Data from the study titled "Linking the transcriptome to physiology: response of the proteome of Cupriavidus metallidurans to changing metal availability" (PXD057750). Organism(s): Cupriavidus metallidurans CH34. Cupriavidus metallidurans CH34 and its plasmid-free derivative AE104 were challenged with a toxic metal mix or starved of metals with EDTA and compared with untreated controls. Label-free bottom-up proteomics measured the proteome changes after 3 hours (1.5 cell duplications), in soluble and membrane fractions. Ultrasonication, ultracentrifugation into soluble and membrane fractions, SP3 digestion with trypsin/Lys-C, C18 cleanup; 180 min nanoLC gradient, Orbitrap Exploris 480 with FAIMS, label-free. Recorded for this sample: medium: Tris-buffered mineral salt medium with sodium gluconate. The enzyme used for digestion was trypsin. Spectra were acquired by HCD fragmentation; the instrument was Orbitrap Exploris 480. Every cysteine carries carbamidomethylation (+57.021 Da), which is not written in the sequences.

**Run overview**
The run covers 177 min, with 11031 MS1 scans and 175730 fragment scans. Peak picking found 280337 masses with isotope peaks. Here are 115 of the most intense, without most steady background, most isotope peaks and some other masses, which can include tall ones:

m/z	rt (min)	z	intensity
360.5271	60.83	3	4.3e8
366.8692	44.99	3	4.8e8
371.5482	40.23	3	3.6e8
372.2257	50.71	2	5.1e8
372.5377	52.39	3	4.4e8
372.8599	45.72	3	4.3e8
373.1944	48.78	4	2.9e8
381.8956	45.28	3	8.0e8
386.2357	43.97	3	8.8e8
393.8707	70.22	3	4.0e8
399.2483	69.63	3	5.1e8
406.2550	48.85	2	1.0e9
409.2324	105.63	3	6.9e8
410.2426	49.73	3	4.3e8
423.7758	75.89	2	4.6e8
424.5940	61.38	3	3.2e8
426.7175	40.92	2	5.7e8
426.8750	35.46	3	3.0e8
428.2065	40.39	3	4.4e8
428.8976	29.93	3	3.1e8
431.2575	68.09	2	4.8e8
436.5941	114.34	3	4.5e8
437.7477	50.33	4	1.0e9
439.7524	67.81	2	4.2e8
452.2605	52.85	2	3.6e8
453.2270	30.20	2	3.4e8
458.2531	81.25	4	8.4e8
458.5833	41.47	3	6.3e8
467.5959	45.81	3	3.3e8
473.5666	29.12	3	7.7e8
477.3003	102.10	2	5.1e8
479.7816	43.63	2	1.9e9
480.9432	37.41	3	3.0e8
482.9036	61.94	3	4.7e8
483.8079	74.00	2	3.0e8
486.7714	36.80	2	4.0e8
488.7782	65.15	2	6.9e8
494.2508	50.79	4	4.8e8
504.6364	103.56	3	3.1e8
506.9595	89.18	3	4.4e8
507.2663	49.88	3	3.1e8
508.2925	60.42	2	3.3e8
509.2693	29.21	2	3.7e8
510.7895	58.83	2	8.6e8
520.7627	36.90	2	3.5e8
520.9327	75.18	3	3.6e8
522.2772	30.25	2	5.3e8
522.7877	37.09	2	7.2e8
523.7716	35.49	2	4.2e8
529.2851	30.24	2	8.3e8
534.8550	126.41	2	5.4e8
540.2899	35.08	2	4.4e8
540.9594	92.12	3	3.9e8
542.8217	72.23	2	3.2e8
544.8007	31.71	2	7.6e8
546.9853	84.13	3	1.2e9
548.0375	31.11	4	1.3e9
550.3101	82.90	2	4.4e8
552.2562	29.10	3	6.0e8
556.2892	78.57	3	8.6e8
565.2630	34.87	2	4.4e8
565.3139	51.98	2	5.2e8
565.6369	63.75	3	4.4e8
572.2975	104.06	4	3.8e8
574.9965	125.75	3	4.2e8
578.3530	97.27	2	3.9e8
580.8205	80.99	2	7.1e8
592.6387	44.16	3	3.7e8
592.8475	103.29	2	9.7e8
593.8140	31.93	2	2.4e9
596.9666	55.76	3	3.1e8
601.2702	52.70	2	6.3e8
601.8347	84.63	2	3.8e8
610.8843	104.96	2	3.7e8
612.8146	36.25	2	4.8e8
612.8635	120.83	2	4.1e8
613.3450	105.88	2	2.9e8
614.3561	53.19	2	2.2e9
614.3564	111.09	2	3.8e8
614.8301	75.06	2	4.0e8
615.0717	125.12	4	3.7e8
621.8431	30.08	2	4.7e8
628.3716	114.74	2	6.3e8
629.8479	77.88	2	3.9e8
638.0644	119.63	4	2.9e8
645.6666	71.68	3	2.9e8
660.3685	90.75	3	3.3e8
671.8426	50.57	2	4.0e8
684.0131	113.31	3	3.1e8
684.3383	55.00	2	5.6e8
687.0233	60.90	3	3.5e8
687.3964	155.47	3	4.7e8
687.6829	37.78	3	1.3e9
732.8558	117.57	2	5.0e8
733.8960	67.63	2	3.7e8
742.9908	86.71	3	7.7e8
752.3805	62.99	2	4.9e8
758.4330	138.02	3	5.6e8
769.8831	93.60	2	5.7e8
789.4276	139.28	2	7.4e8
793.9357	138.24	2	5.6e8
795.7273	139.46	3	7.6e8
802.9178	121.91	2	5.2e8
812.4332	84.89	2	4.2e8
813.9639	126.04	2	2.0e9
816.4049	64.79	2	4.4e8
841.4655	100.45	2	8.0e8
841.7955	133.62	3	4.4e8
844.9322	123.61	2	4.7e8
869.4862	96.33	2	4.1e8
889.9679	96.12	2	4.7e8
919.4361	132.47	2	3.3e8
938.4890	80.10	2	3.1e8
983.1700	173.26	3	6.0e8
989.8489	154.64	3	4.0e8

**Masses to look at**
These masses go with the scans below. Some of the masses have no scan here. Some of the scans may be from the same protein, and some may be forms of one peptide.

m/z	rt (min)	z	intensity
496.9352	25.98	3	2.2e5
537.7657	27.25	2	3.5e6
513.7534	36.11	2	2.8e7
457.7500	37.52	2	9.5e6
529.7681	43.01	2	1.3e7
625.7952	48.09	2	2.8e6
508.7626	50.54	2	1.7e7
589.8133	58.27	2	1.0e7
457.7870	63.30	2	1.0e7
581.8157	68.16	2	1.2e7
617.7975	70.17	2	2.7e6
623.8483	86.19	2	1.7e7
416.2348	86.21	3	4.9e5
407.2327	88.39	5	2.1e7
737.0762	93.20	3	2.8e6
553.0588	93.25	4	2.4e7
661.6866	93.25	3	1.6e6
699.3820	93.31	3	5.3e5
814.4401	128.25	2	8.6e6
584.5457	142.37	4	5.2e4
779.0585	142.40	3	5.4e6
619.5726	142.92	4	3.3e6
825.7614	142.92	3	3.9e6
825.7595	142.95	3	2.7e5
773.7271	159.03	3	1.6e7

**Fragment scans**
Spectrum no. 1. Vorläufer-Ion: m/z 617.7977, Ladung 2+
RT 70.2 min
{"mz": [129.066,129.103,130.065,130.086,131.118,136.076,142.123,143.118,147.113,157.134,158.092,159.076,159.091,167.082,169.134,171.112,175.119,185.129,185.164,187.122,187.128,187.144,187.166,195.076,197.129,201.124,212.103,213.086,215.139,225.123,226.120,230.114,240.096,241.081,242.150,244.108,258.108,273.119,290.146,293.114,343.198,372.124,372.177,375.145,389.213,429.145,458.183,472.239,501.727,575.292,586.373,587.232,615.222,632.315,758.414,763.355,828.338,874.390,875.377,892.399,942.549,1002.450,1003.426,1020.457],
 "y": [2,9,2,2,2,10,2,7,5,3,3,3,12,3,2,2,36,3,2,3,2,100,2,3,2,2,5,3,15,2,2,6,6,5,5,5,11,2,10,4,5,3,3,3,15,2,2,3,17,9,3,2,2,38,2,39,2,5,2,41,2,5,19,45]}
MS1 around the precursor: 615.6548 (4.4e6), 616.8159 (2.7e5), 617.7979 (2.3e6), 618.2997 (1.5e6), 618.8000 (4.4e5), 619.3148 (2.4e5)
Call: TLQEMGWVDR
Posterior probability: 0.99
Alternatives: nothing close
From: Transcriptional regulator (Rmet_3937, Q1LGC1)
Explained peaks: y1 = 175.119, y2 = 290.146, y3 = 389.213, y4 = 575.292, y5 = 632.315, y6 = 763.355, y7 = 892.399, y8 = 1020.457, b2 = 215.139, b3 = 343.198, b4 = 472.239, y1-NH3 = 158.092, y2-NH3 = 273.119, y7-H2O = 874.390, y7-NH3 = 875.377, y8-H2O = 1002.450, y8-NH3 = 1003.426, y8-H2O++ = 501.727, b2-H2O = 197.129, a2 = 187.144, int(QE-CO) = 230.114, int(QE-H2O) = 240.096, int(LQ) = 242.150, int(GW) = 244.108, int(QE) = 258.108, int(MGW) = 375.145, W immonium = 159.091

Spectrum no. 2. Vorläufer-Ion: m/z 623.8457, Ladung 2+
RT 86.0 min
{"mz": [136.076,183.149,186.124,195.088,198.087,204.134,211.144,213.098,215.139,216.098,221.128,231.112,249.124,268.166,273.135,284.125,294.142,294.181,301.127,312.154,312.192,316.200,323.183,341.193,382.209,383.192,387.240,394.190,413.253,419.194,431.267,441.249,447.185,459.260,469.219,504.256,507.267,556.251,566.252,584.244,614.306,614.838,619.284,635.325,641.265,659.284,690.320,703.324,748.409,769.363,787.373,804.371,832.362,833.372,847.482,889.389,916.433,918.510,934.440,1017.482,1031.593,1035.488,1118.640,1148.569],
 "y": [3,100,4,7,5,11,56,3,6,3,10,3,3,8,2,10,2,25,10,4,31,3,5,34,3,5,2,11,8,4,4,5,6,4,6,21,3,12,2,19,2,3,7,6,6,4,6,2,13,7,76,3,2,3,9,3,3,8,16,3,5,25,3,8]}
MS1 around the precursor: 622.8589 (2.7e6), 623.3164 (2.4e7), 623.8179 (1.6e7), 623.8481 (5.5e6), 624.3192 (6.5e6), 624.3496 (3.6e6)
Call: QSLAVLQQFGR
Posterior probability: 0.90
Alternatives: nothing close
From: Transcriptional regulator (Rmet_3937, Q1LGC1)
Explained peaks: y4 = 507.267, y5 = 635.325, y6 = 748.409, y7 = 847.482, y8 = 918.510, y9 = 1031.593, y10 = 1118.640, b2 = 216.098, b2-H2O = 198.087, b3-NH3 = 312.154, b4-H2O = 382.209, b4-NH3 = 383.192, precursor-H2O++ = 614.838

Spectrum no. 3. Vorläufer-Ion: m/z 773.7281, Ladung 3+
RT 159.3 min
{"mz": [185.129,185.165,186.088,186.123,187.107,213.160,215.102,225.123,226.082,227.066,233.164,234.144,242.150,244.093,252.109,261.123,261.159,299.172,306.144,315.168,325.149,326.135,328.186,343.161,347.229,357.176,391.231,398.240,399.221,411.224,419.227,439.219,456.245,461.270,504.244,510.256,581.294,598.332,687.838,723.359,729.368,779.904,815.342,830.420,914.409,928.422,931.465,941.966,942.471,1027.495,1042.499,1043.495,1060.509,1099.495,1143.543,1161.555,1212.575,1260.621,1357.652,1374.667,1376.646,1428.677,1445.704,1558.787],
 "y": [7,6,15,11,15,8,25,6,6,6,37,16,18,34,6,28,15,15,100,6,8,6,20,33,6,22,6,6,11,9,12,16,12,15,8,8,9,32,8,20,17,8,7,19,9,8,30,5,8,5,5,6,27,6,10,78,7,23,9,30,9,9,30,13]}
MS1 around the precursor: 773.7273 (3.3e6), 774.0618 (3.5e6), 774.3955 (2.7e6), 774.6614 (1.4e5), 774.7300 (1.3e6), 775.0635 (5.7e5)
Call: SAFLQDVLANVTETTMHNLSK
Posterior probability: 0.99
Alternatives: nothing close
From: Transcriptional regulator (Rmet_3937, Q1LGC1)
Explained peaks: y2 = 234.144, y3 = 347.229, y4 = 461.270, y5 = 598.332, y6 = 729.368, y7 = 830.420, y8 = 931.465, y9 = 1060.509, y10 = 1161.555, y11 = 1260.621, y12 = 1374.667, y12++ = 687.838, y13 = 1445.704, y13++ = 723.359, y14 = 1558.787, y14++ = 779.904, b3 = 306.144, b4 = 419.227, y9-H2O = 1042.499, y10-H2O = 1143.543, y12-NH3 = 1357.652, y13-NH3 = 1428.677, y17-H2O++ = 941.966, y17-NH3++ = 942.471, a4 = 391.231, int(LA) = 185.129, int(VL-CO) = 185.165, int(AN) = 186.088, int(DV-CO) = 187.107, int(VL) = 213.160, int(DV) = 215.102, int(FL-CO) = 233.164, int(LQ) = 242.150, int(QD) = 244.093, int(HN) = 252.109, int(FL) = 261.159, int(LAN) = 299.172, int(NVT) = 315.168, int(DVL) = 328.186, int(QDV) = 343.161, int(LQD) = 357.176, int(VLAN) = 398.240, int(DVLA) = 399.221, int(LQDV) = 456.245, int(FLQD) = 504.244, y9-H2O 13C = 1043.495

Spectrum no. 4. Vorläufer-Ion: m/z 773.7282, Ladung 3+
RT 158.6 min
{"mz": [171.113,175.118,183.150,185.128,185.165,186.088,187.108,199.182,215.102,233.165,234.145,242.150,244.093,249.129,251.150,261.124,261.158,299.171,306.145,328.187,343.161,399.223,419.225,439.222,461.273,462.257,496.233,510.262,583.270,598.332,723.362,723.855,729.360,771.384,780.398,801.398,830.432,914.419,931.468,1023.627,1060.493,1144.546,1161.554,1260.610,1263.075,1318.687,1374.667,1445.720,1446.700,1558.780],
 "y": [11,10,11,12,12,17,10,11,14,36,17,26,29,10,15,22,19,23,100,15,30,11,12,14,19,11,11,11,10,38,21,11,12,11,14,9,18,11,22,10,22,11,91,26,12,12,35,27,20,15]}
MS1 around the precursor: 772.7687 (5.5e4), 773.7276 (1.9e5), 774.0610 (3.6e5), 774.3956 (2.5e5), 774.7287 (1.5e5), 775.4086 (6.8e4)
Same precursor as scan 3. Recurring here: that scan's y8, y9, y10, y11, y12, y13, y13++ and y14.
Call: SAFLQDVLANVTETTMHNLSK
Posterior probability: 0.99
Alternatives: nothing close
From: Transcriptional regulator (Rmet_3937, Q1LGC1)
Explained peaks: y2 = 234.145, y4 = 461.273, y5 = 598.332, y6 = 729.360, y7 = 830.432, y8 = 931.468, y9 = 1060.493, y10 = 1161.554, y11 = 1260.610, y12 = 1374.667, y13 = 1445.720, y13++ = 723.362, y14 = 1558.780, b3 = 306.145, b4 = 419.225, y10-NH3 = 1144.546, y14-NH3++ = 771.384, int(LA) = 185.128, int(AN) = 186.088, int(DV-CO) = 187.108, int(DV) = 215.102, int(FL-CO) = 233.165, int(LQ) = 242.150, int(QD) = 244.093, int(FL) = 261.158, int(LAN) = 299.171, int(DVL) = 328.187, int(QDV) = 343.161, int(DVLA) = 399.223, int(MHNL) = 496.233

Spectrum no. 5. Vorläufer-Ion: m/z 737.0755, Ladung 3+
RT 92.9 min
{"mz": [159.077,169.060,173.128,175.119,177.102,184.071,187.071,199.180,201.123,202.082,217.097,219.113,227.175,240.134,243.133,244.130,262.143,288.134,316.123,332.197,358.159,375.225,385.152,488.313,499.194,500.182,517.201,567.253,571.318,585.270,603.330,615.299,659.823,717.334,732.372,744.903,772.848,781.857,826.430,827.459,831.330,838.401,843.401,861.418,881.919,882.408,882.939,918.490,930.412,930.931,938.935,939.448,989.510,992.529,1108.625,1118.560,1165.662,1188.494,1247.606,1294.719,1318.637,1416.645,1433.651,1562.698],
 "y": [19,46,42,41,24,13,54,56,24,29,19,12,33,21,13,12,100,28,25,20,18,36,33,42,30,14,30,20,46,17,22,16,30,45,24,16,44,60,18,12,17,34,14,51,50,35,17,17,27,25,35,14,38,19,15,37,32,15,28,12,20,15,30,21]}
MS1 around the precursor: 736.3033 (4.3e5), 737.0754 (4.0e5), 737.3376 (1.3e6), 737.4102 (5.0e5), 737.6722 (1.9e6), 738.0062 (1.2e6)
Call: ILFALYGHEGPIAQKPLADR
Posterior probability: 0.99
Alternatives: nothing close
From: Transcriptional regulator (Rmet_3937, Q1LGC1)
Explained peaks: y1 = 175.119, y5 = 571.318, y7 = 827.459, y10 = 1108.625, y11 = 1165.662, y12 = 1294.719, y14++ = 744.903, y15++ = 826.430, y17++ = 918.490, b2 = 227.175, a2 = 199.180
Likely also present: EGFNSLEDAEEKEEDLLDK, charge 3, m/z 737.34; its peaks: b2 = 187.071, y3 = 375.225, y5 = 603.330, y6 = 732.372, y7 = 861.418, y8 = 989.510, y9 = 1118.560, y10 = 1247.606, y11 = 1318.637, y13 = 1562.698

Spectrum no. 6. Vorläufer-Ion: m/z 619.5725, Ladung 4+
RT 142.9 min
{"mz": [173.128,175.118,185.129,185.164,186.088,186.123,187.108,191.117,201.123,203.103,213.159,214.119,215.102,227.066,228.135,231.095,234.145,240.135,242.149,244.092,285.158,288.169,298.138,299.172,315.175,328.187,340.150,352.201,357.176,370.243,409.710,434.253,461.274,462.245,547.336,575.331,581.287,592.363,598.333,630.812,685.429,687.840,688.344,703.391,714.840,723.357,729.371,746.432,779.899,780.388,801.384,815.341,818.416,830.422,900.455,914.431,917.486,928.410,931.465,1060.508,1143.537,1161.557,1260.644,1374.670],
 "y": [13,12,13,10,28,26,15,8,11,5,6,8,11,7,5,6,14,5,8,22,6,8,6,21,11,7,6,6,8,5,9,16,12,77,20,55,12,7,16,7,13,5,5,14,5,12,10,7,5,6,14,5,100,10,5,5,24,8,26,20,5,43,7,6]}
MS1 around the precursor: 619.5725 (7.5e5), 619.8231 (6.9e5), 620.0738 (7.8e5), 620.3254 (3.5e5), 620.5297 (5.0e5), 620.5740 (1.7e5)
Against scan 4, this peptide measures about 156.10 Da heavier. Recurring here: scan 4's y5, y6, y7, y8, y9, y10, y12 and y13++. Shifted by that mass: scan 4's b3 to 462.245 (b4 here), b4 to 575.331 (b5 here).
Call: RSAFLQDVLANVTETTMHNLSK
Posterior probability: 0.99
Alternatives: nothing close
From: Transcriptional regulator (Rmet_3937, Q1LGC1)
Explained peaks: y2 = 234.145, y4 = 461.274, y5 = 598.333, y6 = 729.371, y7 = 830.422, y8 = 931.465, y9 = 1060.508, y10 = 1161.557, y10++ = 581.287, y11++ = 630.812, y12 = 1374.670, y12++ = 687.840, y13++ = 723.357, y14++ = 779.899, b3 = 315.175, b4 = 462.245, b5 = 575.331, b5++ = 288.169, b6 = 703.391, b6++ = 352.201, b7 = 818.416, b7++ = 409.710, b8 = 917.486, y8-NH3 = 914.431, y10-H2O = 1143.537, y13-NH3++ = 714.840, b7-NH3 = 801.384, b8-NH3 = 900.455, a4 = 434.253, a5 = 547.336, int(VT-CO) = 173.128, int(LA) = 185.129, int(VL-CO) = 185.164, int(AN) = 186.088, int(NV-CO) = 186.123, int(DV-CO) = 187.108, int(VT) = 201.123, int(TT) = 203.103, int(VL) = 213.159, int(NV) = 214.119, int(DV) = 215.102, int(NL) = 228.135, int(LQ) = 242.149, int(QD) = 244.092, int(ANV) = 285.158, int(LAN) = 299.172, int(DVL) = 328.187, int(LQD) = 357.176, y12++ 13C = 688.344

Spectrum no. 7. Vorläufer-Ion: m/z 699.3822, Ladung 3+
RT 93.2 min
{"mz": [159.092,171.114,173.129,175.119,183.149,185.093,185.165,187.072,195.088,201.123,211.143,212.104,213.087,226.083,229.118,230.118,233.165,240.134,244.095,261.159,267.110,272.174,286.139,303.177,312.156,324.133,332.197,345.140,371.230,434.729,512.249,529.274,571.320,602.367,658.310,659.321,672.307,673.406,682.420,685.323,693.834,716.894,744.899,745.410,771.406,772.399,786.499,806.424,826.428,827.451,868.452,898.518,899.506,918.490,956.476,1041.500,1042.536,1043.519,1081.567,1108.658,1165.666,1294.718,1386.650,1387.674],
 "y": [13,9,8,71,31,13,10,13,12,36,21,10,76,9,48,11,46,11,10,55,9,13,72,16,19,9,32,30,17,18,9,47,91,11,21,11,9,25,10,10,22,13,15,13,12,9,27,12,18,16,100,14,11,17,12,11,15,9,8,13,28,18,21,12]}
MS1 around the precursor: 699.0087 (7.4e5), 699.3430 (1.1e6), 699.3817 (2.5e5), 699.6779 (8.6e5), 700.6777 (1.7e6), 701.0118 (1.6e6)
Compared with scan 5, this peptide measures about 113.08 Da lighter. The peaks in common include that scan's y1, y5, y11, y12, y14++, y15++ and y17++.
Call: LFALYGHEGPIAQKPLADR
Posterior probability: 0.99
Alternatives: nothing close
From: Transcriptional regulator (Rmet_3937, Q1LGC1)
Explained peaks: y1 = 175.119, y5 = 571.320, y8 = 898.518, y10 = 1108.658, y11 = 1165.666, y12 = 1294.718, y14++ = 744.899, y15++ = 826.428, y17++ = 918.490, b2 = 261.159, b3 = 332.197, a2 = 233.165

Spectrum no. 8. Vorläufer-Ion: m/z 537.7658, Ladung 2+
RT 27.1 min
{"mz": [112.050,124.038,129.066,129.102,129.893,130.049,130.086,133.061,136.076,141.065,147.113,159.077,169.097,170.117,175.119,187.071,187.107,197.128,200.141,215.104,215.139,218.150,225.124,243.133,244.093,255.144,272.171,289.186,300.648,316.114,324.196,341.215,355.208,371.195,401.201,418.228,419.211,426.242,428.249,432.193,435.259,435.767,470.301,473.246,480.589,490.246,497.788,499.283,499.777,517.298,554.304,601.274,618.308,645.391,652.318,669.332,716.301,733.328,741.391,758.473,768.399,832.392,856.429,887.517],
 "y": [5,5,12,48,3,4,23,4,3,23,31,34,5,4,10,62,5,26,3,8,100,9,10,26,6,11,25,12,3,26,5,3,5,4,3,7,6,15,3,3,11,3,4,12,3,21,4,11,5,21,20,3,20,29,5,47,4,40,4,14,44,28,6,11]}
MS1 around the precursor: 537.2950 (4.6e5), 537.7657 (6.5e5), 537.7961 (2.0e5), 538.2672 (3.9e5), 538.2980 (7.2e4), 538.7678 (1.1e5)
Call: EIVDQAM(+15.99)PR
Posterior probability: 0.99
Alternatives: nothing close
From: Transcriptional regulator (Rmet_3937, Q1LGC1)
Explained peaks: y1 = 175.119, y2 = 272.171, y3 = 419.211, y4 = 490.246, y5 = 618.308, y6 = 733.328, y7 = 832.392, y8++ = 473.246, b2 = 243.133, y2-NH3 = 255.144, y3-CH4SO = 355.208, y5-CH4SO = 554.304, y5-NH3 = 601.274, y6-CH4SO = 669.332, y6-NH3 = 716.301, y7-CH4SO = 768.399, b2-H2O = 225.124, b3-H2O = 324.196, a2 = 215.139

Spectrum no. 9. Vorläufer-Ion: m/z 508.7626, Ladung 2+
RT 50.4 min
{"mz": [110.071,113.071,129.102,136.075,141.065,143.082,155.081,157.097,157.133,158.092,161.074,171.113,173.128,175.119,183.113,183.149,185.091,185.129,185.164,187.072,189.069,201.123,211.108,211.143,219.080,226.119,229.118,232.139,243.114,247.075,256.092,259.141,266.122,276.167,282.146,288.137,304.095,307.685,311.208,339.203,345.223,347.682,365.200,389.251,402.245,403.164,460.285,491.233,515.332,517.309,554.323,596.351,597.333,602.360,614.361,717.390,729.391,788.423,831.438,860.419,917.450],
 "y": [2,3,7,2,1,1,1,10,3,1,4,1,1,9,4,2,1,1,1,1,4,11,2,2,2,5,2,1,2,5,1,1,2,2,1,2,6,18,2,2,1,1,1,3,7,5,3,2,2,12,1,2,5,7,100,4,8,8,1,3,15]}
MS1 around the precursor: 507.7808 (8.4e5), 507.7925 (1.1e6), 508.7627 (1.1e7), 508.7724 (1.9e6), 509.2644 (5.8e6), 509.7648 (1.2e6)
Call: VGMDPGALTR
Posterior probability: 0.99
Alternatives: nothing close
From: Transcriptional regulator (Rmet_3937, Q1LGC1)
Explained peaks: y1 = 175.119, y2 = 276.167, y3 = 389.251, y4 = 460.285, y5 = 517.309, y6 = 614.361, y6++ = 307.685, y7 = 729.391, y7++ = 365.200, y9 = 917.450, b2 = 157.097, b3 = 288.137, b4 = 403.164, y1-NH3 = 158.092, y2-NH3 = 259.141, y6-H2O = 596.351, y6-NH3 = 597.333, a2 = 129.102, int(PG) = 155.081, int(AL-CO) = 157.133, int(GM-CO) = 161.074, int(AL) = 185.129, int(GM) = 189.069, int(MD-CO) = 219.080, int(PGA) = 226.119, int(MD) = 247.075, int(GMD) = 304.095, int(PGAL) = 339.203
Likely also present: EVADSLGLGR, charge 2, m/z 508.77; its peaks: b2 = 229.118, y2 = 232.139, y3 = 345.223, y4 = 402.245, y5 = 515.332, y6 = 602.360, y7 = 717.390, y8 = 788.423

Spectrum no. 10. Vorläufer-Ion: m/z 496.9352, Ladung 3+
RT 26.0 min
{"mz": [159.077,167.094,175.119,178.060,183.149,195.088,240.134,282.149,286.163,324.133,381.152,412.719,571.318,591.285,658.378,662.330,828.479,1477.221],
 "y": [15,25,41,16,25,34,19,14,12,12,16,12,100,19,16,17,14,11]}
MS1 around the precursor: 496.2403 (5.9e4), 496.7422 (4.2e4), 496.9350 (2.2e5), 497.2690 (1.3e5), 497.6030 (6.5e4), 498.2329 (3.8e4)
Call: GHEGPIAQKPLADR
Posterior probability: 0.99
Alternatives: nothing close
From: Transcriptional regulator (Rmet_3937, Q1LGC1)
Explained peaks: y1 = 175.119, y5 = 571.318, y5++ = 286.163, b2 = 195.088, b3 = 324.133, b4 = 381.152, b6 = 591.285, b7 = 662.330, a2 = 167.094

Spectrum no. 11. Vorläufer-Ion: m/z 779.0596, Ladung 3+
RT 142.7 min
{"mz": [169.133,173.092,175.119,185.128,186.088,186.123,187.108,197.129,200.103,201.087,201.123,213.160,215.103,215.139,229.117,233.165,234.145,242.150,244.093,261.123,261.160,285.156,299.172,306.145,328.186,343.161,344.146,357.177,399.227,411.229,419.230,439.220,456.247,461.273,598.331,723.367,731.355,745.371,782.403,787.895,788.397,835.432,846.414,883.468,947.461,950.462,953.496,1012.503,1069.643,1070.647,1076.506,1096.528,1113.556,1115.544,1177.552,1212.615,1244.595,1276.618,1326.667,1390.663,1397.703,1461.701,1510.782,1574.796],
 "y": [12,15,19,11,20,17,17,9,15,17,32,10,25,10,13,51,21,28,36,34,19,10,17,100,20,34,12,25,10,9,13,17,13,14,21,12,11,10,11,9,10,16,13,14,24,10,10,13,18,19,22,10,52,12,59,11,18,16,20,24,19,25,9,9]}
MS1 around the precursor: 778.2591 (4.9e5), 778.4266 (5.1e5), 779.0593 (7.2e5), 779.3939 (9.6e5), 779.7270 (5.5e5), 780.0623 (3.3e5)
Against scan 4, the neutral mass is about 15.99 Da heavier. The peaks in common include scan 4's b3, b4, y2, y4 and y5. Moved by the same mass: that scan's y6 to 745.371, y7 to 846.414, y8 to 947.461, y9 to 1076.506, y10 to 1177.552.
Call: SAFLQDVLANVTETTM(+15.99)HNLSK
Posterior probability: 0.99
Alternatives: nothing close
From: Transcriptional regulator (Rmet_3937, Q1LGC1)
Explained peaks: y2 = 234.145, y4 = 461.273, y5 = 598.331, y6 = 745.371, y7 = 846.414, y8 = 947.461, y9 = 1076.506, y10 = 1177.552, y11 = 1276.618, y12 = 1390.663, y13 = 1461.701, y13++ = 731.355, y14 = 1574.796, y14++ = 787.895, b3 = 306.145, b4 = 419.230, y8-CH4SO = 883.468, y9-CH4SO = 1012.503, y10-CH4SO = 1113.556, y11-CH4SO = 1212.615, y12-CH4SO = 1326.667, y13-CH4SO = 1397.703, y14-CH4SO = 1510.782, y17-NH3++ = 950.462, int(ANV) = 285.156, int(LAN) = 299.172, int(DVL) = 328.186, int(QDV) = 343.161, int(LQD) = 357.177, int(DVLA) = 399.227, int(LQDV) = 456.247, y14++ 13C = 788.397

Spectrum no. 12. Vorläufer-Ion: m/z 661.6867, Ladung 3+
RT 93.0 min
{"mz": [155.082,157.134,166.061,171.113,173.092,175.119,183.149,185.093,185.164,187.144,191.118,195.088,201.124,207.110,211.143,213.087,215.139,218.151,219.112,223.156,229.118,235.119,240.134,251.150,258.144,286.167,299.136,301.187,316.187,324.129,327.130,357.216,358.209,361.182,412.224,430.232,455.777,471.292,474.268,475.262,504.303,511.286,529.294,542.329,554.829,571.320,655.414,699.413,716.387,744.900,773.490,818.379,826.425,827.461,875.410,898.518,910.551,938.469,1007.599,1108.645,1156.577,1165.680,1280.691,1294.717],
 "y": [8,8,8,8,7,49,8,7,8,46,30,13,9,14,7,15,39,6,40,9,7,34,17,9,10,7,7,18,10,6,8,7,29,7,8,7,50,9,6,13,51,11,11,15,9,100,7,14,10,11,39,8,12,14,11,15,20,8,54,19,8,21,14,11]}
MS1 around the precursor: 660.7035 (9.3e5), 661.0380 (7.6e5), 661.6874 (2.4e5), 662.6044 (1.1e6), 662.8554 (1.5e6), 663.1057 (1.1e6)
Against scan 7, this peptide measures about 113.09 Da lighter. The peaks in common include that scan's y1, y5, y8, y10, y11, y12, y14++ and y15++. Moved by the same mass: scan 7's b3 to 219.112 (b2 here).
Call: FALYGHEGPIAQKPLADR
Posterior probability: 0.99
Alternatives: nothing close
From: Transcriptional regulator (Rmet_3937, Q1LGC1)
Explained peaks: y1 = 175.119, y3 = 361.182, y4 = 474.268, y5 = 571.320, y5++ = 286.167, y6 = 699.413, y8 = 898.518, y10 = 1108.645, y10++ = 554.829, y11 = 1165.680, y12 = 1294.717, y13++ = 716.387, y14++ = 744.900, y15++ = 826.425, b2 = 219.112, b7 = 818.379, b8 = 875.410, b11 = 1156.577, a2 = 191.118, int(GHE) = 324.129

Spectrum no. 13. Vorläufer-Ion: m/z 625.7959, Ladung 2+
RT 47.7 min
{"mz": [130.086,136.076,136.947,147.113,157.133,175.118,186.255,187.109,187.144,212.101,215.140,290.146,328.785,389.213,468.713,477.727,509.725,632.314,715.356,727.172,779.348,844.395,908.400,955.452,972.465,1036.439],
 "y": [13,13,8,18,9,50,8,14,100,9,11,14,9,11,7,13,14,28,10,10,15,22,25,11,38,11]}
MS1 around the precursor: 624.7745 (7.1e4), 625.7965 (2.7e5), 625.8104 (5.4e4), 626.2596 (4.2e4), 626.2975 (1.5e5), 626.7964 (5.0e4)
Against scan 1, the neutral mass is about 16.00 Da heavier. The peaks in common include that scan's b2, y1, y2, y3 and y5. Moved by the same mass: scan 1's y6 to 779.348, y7 to 908.400, y8 to 1036.439.
Call: TLQEM(+15.99)GWVDR
Posterior probability: 0.99
Alternatives: nothing close
From: Transcriptional regulator (Rmet_3937, Q1LGC1)
Explained peaks: y1 = 175.118, y2 = 290.146, y3 = 389.213, y5 = 632.314, y6 = 779.348, y7 = 908.400, y8 = 1036.439, b2 = 215.140, y7-CH4SO = 844.395, y8-H2O++ = 509.725, a2 = 187.144

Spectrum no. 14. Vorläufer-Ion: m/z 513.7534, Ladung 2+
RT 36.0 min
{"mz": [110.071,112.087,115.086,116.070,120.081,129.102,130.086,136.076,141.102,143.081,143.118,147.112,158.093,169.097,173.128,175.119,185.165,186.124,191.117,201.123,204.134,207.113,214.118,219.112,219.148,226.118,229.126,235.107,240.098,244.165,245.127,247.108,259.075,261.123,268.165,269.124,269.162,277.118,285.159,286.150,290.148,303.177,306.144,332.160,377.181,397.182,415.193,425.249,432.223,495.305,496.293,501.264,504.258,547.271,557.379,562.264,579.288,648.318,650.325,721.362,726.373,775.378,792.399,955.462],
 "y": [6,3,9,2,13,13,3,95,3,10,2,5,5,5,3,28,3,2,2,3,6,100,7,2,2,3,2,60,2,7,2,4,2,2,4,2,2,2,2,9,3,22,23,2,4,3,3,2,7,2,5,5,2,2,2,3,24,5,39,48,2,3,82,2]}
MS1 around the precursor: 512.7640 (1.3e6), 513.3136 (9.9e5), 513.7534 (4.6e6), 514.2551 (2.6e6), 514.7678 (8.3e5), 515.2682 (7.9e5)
Call: AYAAAFEQR
Posterior probability: 0.99
Alternatives: nothing close
From: Transcriptional regulator (Rmet_3937, Q1LGC1)
Explained peaks: y1 = 175.119, y2 = 303.177, y3 = 432.223, y4 = 579.288, y4++ = 290.148, y5 = 650.325, y6 = 721.362, y7 = 792.399, y8 = 955.462, b2 = 235.107, b3 = 306.144, b4 = 377.181, y1-NH3 = 158.093, y2-NH3 = 286.150, y3-NH3 = 415.193, y4-NH3 = 562.264, y7-NH3 = 775.378, a2 = 207.113, int(AA-CO) = 115.086, int(AA) = 143.081, int(AF-CO) = 191.117, int(AAA) = 214.118, int(AF) = 219.112, int(FE) = 277.118, R-NH3 immonium = 112.087, F immonium = 120.081, Y immonium = 136.076

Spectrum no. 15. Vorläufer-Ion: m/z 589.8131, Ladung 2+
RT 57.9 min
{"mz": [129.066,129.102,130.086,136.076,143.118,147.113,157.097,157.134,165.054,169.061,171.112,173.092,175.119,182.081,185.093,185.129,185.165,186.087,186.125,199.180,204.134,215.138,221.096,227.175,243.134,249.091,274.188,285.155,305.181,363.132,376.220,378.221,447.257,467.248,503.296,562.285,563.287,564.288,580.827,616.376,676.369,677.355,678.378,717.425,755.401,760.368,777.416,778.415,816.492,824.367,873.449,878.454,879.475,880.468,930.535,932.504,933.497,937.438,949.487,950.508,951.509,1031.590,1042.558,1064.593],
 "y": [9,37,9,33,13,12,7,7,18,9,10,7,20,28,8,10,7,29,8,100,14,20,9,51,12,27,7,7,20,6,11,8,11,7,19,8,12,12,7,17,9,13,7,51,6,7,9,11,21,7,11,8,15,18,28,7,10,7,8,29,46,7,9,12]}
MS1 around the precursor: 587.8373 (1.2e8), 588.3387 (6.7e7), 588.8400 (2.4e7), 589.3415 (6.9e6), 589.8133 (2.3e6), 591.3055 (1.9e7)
Call: M(+15.99)TNVTLSALGR
Posterior probability: 0.99
Alternatives: nothing close
From: Transcriptional regulator (Rmet_3937, Q1LGC1)
Explained peaks: y1 = 175.119, y5 = 503.296, y6 = 616.376, y7 = 717.425, y8 = 816.492, y9 = 930.535, y10 = 1031.590, b2 = 249.091, b3 = 363.132, b2-CH4SO = 185.093, a2 = 221.096

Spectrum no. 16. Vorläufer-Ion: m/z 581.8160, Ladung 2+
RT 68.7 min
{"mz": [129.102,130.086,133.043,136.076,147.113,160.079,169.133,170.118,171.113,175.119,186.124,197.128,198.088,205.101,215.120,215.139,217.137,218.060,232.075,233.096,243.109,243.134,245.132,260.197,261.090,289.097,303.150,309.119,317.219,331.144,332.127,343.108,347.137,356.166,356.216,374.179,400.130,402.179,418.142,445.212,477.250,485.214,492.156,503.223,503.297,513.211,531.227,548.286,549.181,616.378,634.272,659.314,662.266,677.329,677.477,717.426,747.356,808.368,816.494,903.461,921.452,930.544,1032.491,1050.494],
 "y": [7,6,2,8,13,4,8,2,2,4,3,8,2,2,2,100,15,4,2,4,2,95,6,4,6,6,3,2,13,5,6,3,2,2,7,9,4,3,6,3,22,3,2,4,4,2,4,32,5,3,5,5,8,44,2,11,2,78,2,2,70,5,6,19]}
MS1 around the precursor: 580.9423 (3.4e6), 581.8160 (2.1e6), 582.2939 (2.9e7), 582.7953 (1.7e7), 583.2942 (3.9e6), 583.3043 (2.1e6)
Compared with scan 15, this peptide measures about 15.99 Da lighter. Recurring here: that scan's y1, y5, y6, y7, y8 and y9. Shifted by that mass: that scan's b2 to 233.096, b3 to 347.137.
Call: MTNVTLSALGR
Posterior probability: 0.90
Alternatives: nothing close
From: Transcriptional regulator (Rmet_3937, Q1LGC1)
Explained peaks: y1 = 175.119, y5 = 503.297, y6 = 616.378, y7 = 717.426, y8 = 816.494, y9 = 930.544, b2 = 233.096, b3 = 347.137, a2 = 205.101
Likely also present: LEIMEACGIK, charge 2, m/z 582.29; its peaks: y1 = 147.113, b2 = 243.134, y2 = 260.197, y3 = 317.219, b3 = 356.216, y4 = 477.250, y5 = 548.286, y6 = 677.329, y7 = 808.368, y8 = 921.452, y9 = 1050.494

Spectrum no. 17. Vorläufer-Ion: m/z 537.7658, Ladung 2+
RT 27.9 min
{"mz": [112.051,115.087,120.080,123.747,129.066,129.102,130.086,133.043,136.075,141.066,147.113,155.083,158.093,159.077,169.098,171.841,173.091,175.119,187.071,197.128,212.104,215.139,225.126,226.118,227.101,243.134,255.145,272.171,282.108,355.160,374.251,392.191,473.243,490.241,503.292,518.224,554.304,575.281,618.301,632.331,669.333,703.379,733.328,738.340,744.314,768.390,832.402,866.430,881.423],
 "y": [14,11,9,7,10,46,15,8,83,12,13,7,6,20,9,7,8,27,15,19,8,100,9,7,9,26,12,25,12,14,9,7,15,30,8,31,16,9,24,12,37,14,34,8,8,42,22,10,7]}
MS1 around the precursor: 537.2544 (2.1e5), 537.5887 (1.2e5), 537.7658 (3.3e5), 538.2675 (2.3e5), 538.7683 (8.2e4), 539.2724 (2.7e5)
Same precursor as scan 8. The peaks in common include scan 8's b2, y1, y2, y4, y5, y6, y7 and y8++.
Call: EIVDQAM(+15.99)PR
Posterior probability: 0.99
Alternatives: nothing close
From: Transcriptional regulator (Rmet_3937, Q1LGC1)
Explained peaks: y1 = 175.119, y2 = 272.171, y4 = 490.241, y5 = 618.301, y6 = 733.328, y7 = 832.402, y8++ = 473.243, b2 = 243.134, y1-NH3 = 158.093, y2-NH3 = 255.145, y5-CH4SO = 554.304, y6-CH4SO = 669.333, b2-H2O = 225.126, a2 = 215.139

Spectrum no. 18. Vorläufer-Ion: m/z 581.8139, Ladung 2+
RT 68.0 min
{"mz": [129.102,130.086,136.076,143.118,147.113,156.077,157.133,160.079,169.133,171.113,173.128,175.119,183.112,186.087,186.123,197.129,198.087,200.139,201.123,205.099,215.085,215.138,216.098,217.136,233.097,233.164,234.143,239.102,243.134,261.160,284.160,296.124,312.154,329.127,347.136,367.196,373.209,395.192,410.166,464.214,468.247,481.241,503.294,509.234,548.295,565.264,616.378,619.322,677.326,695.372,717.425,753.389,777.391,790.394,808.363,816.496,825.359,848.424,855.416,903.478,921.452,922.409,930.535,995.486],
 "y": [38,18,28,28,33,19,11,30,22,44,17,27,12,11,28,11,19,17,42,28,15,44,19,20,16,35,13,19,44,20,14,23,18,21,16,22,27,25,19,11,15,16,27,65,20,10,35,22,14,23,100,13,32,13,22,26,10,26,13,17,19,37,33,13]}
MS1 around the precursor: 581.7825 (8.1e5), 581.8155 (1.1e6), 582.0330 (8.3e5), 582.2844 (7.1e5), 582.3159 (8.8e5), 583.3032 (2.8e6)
The same precursor as scan 16. Recurring here: scan 16's b2, b3, y1, y5, y6, y7, y8 and y9.
Call: MTNVTLSALGR
Posterior probability: 0.99
Alternatives: nothing close
From: Transcriptional regulator (Rmet_3937, Q1LGC1)
Explained peaks: y1 = 175.119, y5 = 503.294, y6 = 616.378, y7 = 717.425, y8 = 816.496, y9 = 930.535, b2 = 233.097, b3 = 347.136, b2-H2O = 215.085, b3-H2O = 329.127, a2 = 205.099, int(TLSA) = 373.209

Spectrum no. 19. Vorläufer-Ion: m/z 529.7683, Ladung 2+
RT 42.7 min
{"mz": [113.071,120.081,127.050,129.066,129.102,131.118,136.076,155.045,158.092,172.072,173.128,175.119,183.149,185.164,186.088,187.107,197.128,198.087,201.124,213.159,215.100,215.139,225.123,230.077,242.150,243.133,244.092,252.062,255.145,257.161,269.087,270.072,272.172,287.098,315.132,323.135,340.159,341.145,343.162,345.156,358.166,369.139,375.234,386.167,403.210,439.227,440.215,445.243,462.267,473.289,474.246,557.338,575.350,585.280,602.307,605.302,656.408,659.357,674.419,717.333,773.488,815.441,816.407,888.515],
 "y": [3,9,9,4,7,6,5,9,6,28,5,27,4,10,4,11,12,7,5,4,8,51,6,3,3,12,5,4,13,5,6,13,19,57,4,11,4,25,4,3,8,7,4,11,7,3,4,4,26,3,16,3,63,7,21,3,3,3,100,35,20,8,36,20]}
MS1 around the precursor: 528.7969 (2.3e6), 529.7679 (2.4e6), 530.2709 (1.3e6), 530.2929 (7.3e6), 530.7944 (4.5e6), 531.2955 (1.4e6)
Against scan 8, this peptide measures about 16.00 Da lighter. Recurring here: that scan's b2, y1 and y2. Shifted by that mass: scan 8's y3 to 403.210, y4 to 474.246, y5 to 602.307, y6 to 717.333, y7 to 816.407.
Call: EIVDQAMPR
Posterior probability: 0.99
Alternatives: nothing close
From: Transcriptional regulator (Rmet_3937, Q1LGC1)
Explained peaks: y1 = 175.119, y2 = 272.172, y3 = 403.210, y4 = 474.246, y5 = 602.307, y6 = 717.333, y7 = 816.407, b2 = 243.133, b5 = 585.280, y1-NH3 = 158.092, y2-NH3 = 255.145, b2-H2O = 225.123, b4-H2O = 439.227, a2 = 215.139, int(DQA) = 315.132, int(VDQ) = 343.162
Likely also present: GNDVVISTVR, charge 2, m/z 530.29; its peaks: b2 = 172.072, b3 = 287.098, y3 = 375.234, b4 = 386.167, y4 = 462.267, y5 = 575.350, y6 = 674.419, y7 = 773.488, y8 = 888.515

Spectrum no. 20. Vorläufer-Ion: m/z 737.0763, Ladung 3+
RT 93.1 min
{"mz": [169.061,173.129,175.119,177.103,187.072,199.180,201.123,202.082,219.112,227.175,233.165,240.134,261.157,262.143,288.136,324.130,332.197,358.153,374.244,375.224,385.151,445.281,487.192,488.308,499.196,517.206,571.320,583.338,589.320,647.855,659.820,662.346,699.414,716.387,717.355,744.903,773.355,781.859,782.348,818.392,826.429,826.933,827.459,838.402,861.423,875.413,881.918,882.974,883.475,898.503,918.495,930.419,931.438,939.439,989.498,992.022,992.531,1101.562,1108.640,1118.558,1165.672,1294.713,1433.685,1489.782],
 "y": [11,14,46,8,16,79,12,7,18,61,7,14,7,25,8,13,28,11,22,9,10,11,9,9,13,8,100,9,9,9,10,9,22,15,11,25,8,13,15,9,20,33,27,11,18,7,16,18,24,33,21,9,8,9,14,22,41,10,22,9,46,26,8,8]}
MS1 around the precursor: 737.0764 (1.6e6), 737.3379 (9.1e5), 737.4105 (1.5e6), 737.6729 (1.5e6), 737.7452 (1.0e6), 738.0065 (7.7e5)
Same precursor as scan 5 and at about the same time. Recurring here: scan 5's y1, y5, y10, y11, y12, y14++, y15++ and y17++.
Call: ILFALYGHEGPIAQKPLADR
Posterior probability: 0.99
Alternatives: nothing close
From: Transcriptional regulator (Rmet_3937, Q1LGC1)
Explained peaks: y1 = 175.119, y5 = 571.320, y6 = 699.414, y8 = 898.503, y10 = 1108.640, y11 = 1165.672, y11++ = 583.338, y12 = 1294.713, y12++ = 647.855, y13++ = 716.387, y14++ = 744.903, y15++ = 826.429, y16++ = 882.974, y17++ = 918.495, y18++ = 992.022, b2 = 227.175, b3 = 374.244, b4 = 445.281, b10 = 1101.562, a2 = 199.180, int(FA) = 219.112, int(LF-CO) = 233.165, int(LF) = 261.157, int(GHE) = 324.130, int(LFA) = 332.197, int(YGH) = 358.153, int(YGHE) = 487.192, y15++ 13C = 826.933, y16++ 13C = 883.475, y18++ 13C = 992.531
Likely also present: EGFNSLEDAEEKEEDLLDK, charge 3, m/z 737.34; its peaks: b2 = 187.072, y3 = 375.224, y4 = 488.308, y7 = 861.423, y9 = 1118.558

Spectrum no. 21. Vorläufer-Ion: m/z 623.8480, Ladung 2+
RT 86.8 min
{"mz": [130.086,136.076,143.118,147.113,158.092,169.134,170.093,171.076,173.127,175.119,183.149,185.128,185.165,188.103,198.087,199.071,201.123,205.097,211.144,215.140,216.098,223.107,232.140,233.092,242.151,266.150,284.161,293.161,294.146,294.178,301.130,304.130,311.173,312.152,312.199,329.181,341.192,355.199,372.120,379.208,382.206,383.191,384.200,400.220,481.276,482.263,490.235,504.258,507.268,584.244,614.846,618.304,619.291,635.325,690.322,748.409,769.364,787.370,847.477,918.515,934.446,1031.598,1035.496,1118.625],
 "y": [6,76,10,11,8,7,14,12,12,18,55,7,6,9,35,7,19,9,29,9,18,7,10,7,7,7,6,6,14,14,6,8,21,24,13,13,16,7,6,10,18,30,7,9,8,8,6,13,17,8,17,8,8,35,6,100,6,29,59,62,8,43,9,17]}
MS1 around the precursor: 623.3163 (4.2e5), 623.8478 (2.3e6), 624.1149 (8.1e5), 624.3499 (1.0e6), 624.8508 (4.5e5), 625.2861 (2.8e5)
Same precursor as scan 2. The peaks in common include that scan's b2, y4, y5, y6, y7, y8, y9 and y10.
Call: QSLAVLQQFGR
Posterior probability: 0.99
Alternatives: nothing close
From: Transcriptional regulator (Rmet_3937, Q1LGC1)
Explained peaks: y1 = 175.119, y2 = 232.140, y3 = 379.208, y4 = 507.268, y5 = 635.325, y6 = 748.409, y7 = 847.477, y8 = 918.515, y9 = 1031.598, y10 = 1118.625, b2 = 216.098, b3 = 329.181, b4 = 400.220, y1-NH3 = 158.092, y4-NH3 = 490.235, y5-NH3 = 618.304, b2-H2O = 198.087, b2-NH3 = 199.071, b3-H2O = 311.173, b3-NH3 = 312.152, b4-H2O = 382.206, b4-NH3 = 383.191, b5-H2O = 481.276, b5-NH3 = 482.263, a2 = 188.103, precursor-H2O++ = 614.846, int(SL-CO) = 173.127, int(LA) = 185.128, int(SL) = 201.123, int(FG) = 205.097, int(LQ) = 242.151

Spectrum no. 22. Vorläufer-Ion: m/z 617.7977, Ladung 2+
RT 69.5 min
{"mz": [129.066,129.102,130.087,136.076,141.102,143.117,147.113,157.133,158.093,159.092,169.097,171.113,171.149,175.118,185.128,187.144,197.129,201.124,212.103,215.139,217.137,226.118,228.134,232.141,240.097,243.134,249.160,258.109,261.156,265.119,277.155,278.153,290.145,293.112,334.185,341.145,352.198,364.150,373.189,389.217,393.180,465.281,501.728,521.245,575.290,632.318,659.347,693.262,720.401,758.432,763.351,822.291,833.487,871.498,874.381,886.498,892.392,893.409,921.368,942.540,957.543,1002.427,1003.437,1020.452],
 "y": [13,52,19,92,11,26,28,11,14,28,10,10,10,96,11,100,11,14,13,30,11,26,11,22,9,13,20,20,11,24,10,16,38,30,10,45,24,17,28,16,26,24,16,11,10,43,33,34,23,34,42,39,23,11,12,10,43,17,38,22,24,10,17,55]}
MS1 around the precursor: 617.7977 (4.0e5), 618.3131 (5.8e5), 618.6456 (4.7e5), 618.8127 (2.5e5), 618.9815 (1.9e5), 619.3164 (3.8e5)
Same precursor as scan 1. Recurring here: that scan's y1, y2, y3, y4, y5, y6, y7 and y8.
Call: TLQEMGWVDR
Posterior probability: 0.99
Alternatives: nothing close
From: Transcriptional regulator (Rmet_3937, Q1LGC1)
Explained peaks: y1 = 175.118, y2 = 290.145, y3 = 389.217, y4 = 575.290, y5 = 632.318, y6 = 763.351, y7 = 892.392, y8 = 1020.452, b2 = 215.139, y1-NH3 = 158.093, y7-H2O = 874.381, y8-H2O = 1002.427, y8-NH3 = 1003.437, y8-H2O++ = 501.728, b2-H2O = 197.129, a2 = 187.144, W immonium = 159.092
Likely also present: LTHLPTGIVVECQDDR, charge 3, m/z 618.31; its peaks: b3 = 352.198, b4 = 465.281, y5 = 693.262, b7 = 720.401, b8 = 833.487, y7 = 921.368

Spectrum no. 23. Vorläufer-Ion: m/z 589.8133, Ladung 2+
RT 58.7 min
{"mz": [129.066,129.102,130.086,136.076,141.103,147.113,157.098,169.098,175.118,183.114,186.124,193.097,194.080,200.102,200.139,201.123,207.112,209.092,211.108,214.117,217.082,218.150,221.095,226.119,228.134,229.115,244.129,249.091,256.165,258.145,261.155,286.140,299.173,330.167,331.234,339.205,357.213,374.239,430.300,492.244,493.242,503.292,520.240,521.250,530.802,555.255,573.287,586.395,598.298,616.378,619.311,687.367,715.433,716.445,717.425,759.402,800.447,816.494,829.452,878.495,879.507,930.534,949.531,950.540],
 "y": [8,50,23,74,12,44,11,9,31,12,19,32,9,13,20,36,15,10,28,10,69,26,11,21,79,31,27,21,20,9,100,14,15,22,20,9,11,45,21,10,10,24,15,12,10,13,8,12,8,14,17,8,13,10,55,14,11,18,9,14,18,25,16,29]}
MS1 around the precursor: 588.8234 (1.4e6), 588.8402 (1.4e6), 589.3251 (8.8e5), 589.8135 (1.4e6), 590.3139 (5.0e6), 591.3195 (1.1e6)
The same precursor as scan 15. The peaks in common include that scan's b2, y1, y5, y6, y7, y8 and y9.
Call: M(+15.99)TNVTLSALGR
Posterior probability: 0.90
Alternatives: nothing close
From: Transcriptional regulator (Rmet_3937, Q1LGC1)
Explained peaks: y1 = 175.118, y5 = 503.292, y6 = 616.378, y7 = 717.425, y8 = 816.494, y9 = 930.534, b2 = 249.091, a2 = 221.095
Likely also present: VQAYEGVVIAK, charge 2, m/z 588.83; its peaks: y1 = 147.113, y2 = 218.150, b2 = 228.134, b3 = 299.173, y3 = 331.234, y4 = 430.300, y6 = 586.395, y7 = 715.433, y8 = 878.495, y9 = 949.531

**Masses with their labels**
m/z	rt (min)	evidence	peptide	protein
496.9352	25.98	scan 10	GHEGPIAQKPLADR	Transcriptional regulator (Q1LGC1)
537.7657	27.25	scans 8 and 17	EIVDQAM(+15.99)PR	Transcriptional regulator (Q1LGC1)
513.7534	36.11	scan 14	AYAAAFEQR	Transcriptional regulator (Q1LGC1)
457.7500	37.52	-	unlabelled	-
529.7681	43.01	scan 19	EIVDQAMPR	Transcriptional regulator (Q1LGC1)
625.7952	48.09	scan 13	TLQEM(+15.99)GWVDR	Transcriptional regulator (Q1LGC1)
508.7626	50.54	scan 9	VGMDPGALTR	Transcriptional regulator (Q1LGC1)
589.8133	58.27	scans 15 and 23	M(+15.99)TNVTLSALGR	Transcriptional regulator (Q1LGC1)
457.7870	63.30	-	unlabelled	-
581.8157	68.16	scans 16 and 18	MTNVTLSALGR	Transcriptional regulator (Q1LGC1)
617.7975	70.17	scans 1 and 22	TLQEMGWVDR	Transcriptional regulator (Q1LGC1)
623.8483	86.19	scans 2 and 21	QSLAVLQQFGR	Transcriptional regulator (Q1LGC1)
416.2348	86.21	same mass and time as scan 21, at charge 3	QSLAVLQQFGR	Transcriptional regulator (Q1LGC1)
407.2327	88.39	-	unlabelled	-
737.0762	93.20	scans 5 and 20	ILFALYGHEGPIAQKPLADR	Transcriptional regulator (Q1LGC1)
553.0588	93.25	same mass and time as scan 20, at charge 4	ILFALYGHEGPIAQKPLADR	Transcriptional regulator (Q1LGC1)
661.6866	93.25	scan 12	FALYGHEGPIAQKPLADR	Transcriptional regulator (Q1LGC1)
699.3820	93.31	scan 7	LFALYGHEGPIAQKPLADR	Transcriptional regulator (Q1LGC1)
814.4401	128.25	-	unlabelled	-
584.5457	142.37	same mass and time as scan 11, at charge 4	SAFLQDVLANVTETTM(+15.99)HNLSK	Transcriptional regulator (Q1LGC1)
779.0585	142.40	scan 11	SAFLQDVLANVTETTM(+15.99)HNLSK	Transcriptional regulator (Q1LGC1)
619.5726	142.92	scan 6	RSAFLQDVLANVTETTMHNLSK	Transcriptional regulator (Q1LGC1)
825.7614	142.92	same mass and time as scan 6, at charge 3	RSAFLQDVLANVTETTMHNLSK	Transcriptional regulator (Q1LGC1)
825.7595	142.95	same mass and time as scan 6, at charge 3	RSAFLQDVLANVTETTMHNLSK	Transcriptional regulator (Q1LGC1)
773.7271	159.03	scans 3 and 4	SAFLQDVLANVTETTMHNLSK	Transcriptional regulator (Q1LGC1)

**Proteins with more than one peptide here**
- Scans 1, 2, 3, 4, 5, 6, 7, 8, 9, 10, 11, 12, 13, 14, 15, 16, 17, 18, 19, 20, 21, 22 and 23: 12 peptides of Transcriptional regulator (Rmet_3937, Q1LGC1). These scans cover residues 6-16, 20-28, 38-67, 71-80 and 89-130 of its 153 residues.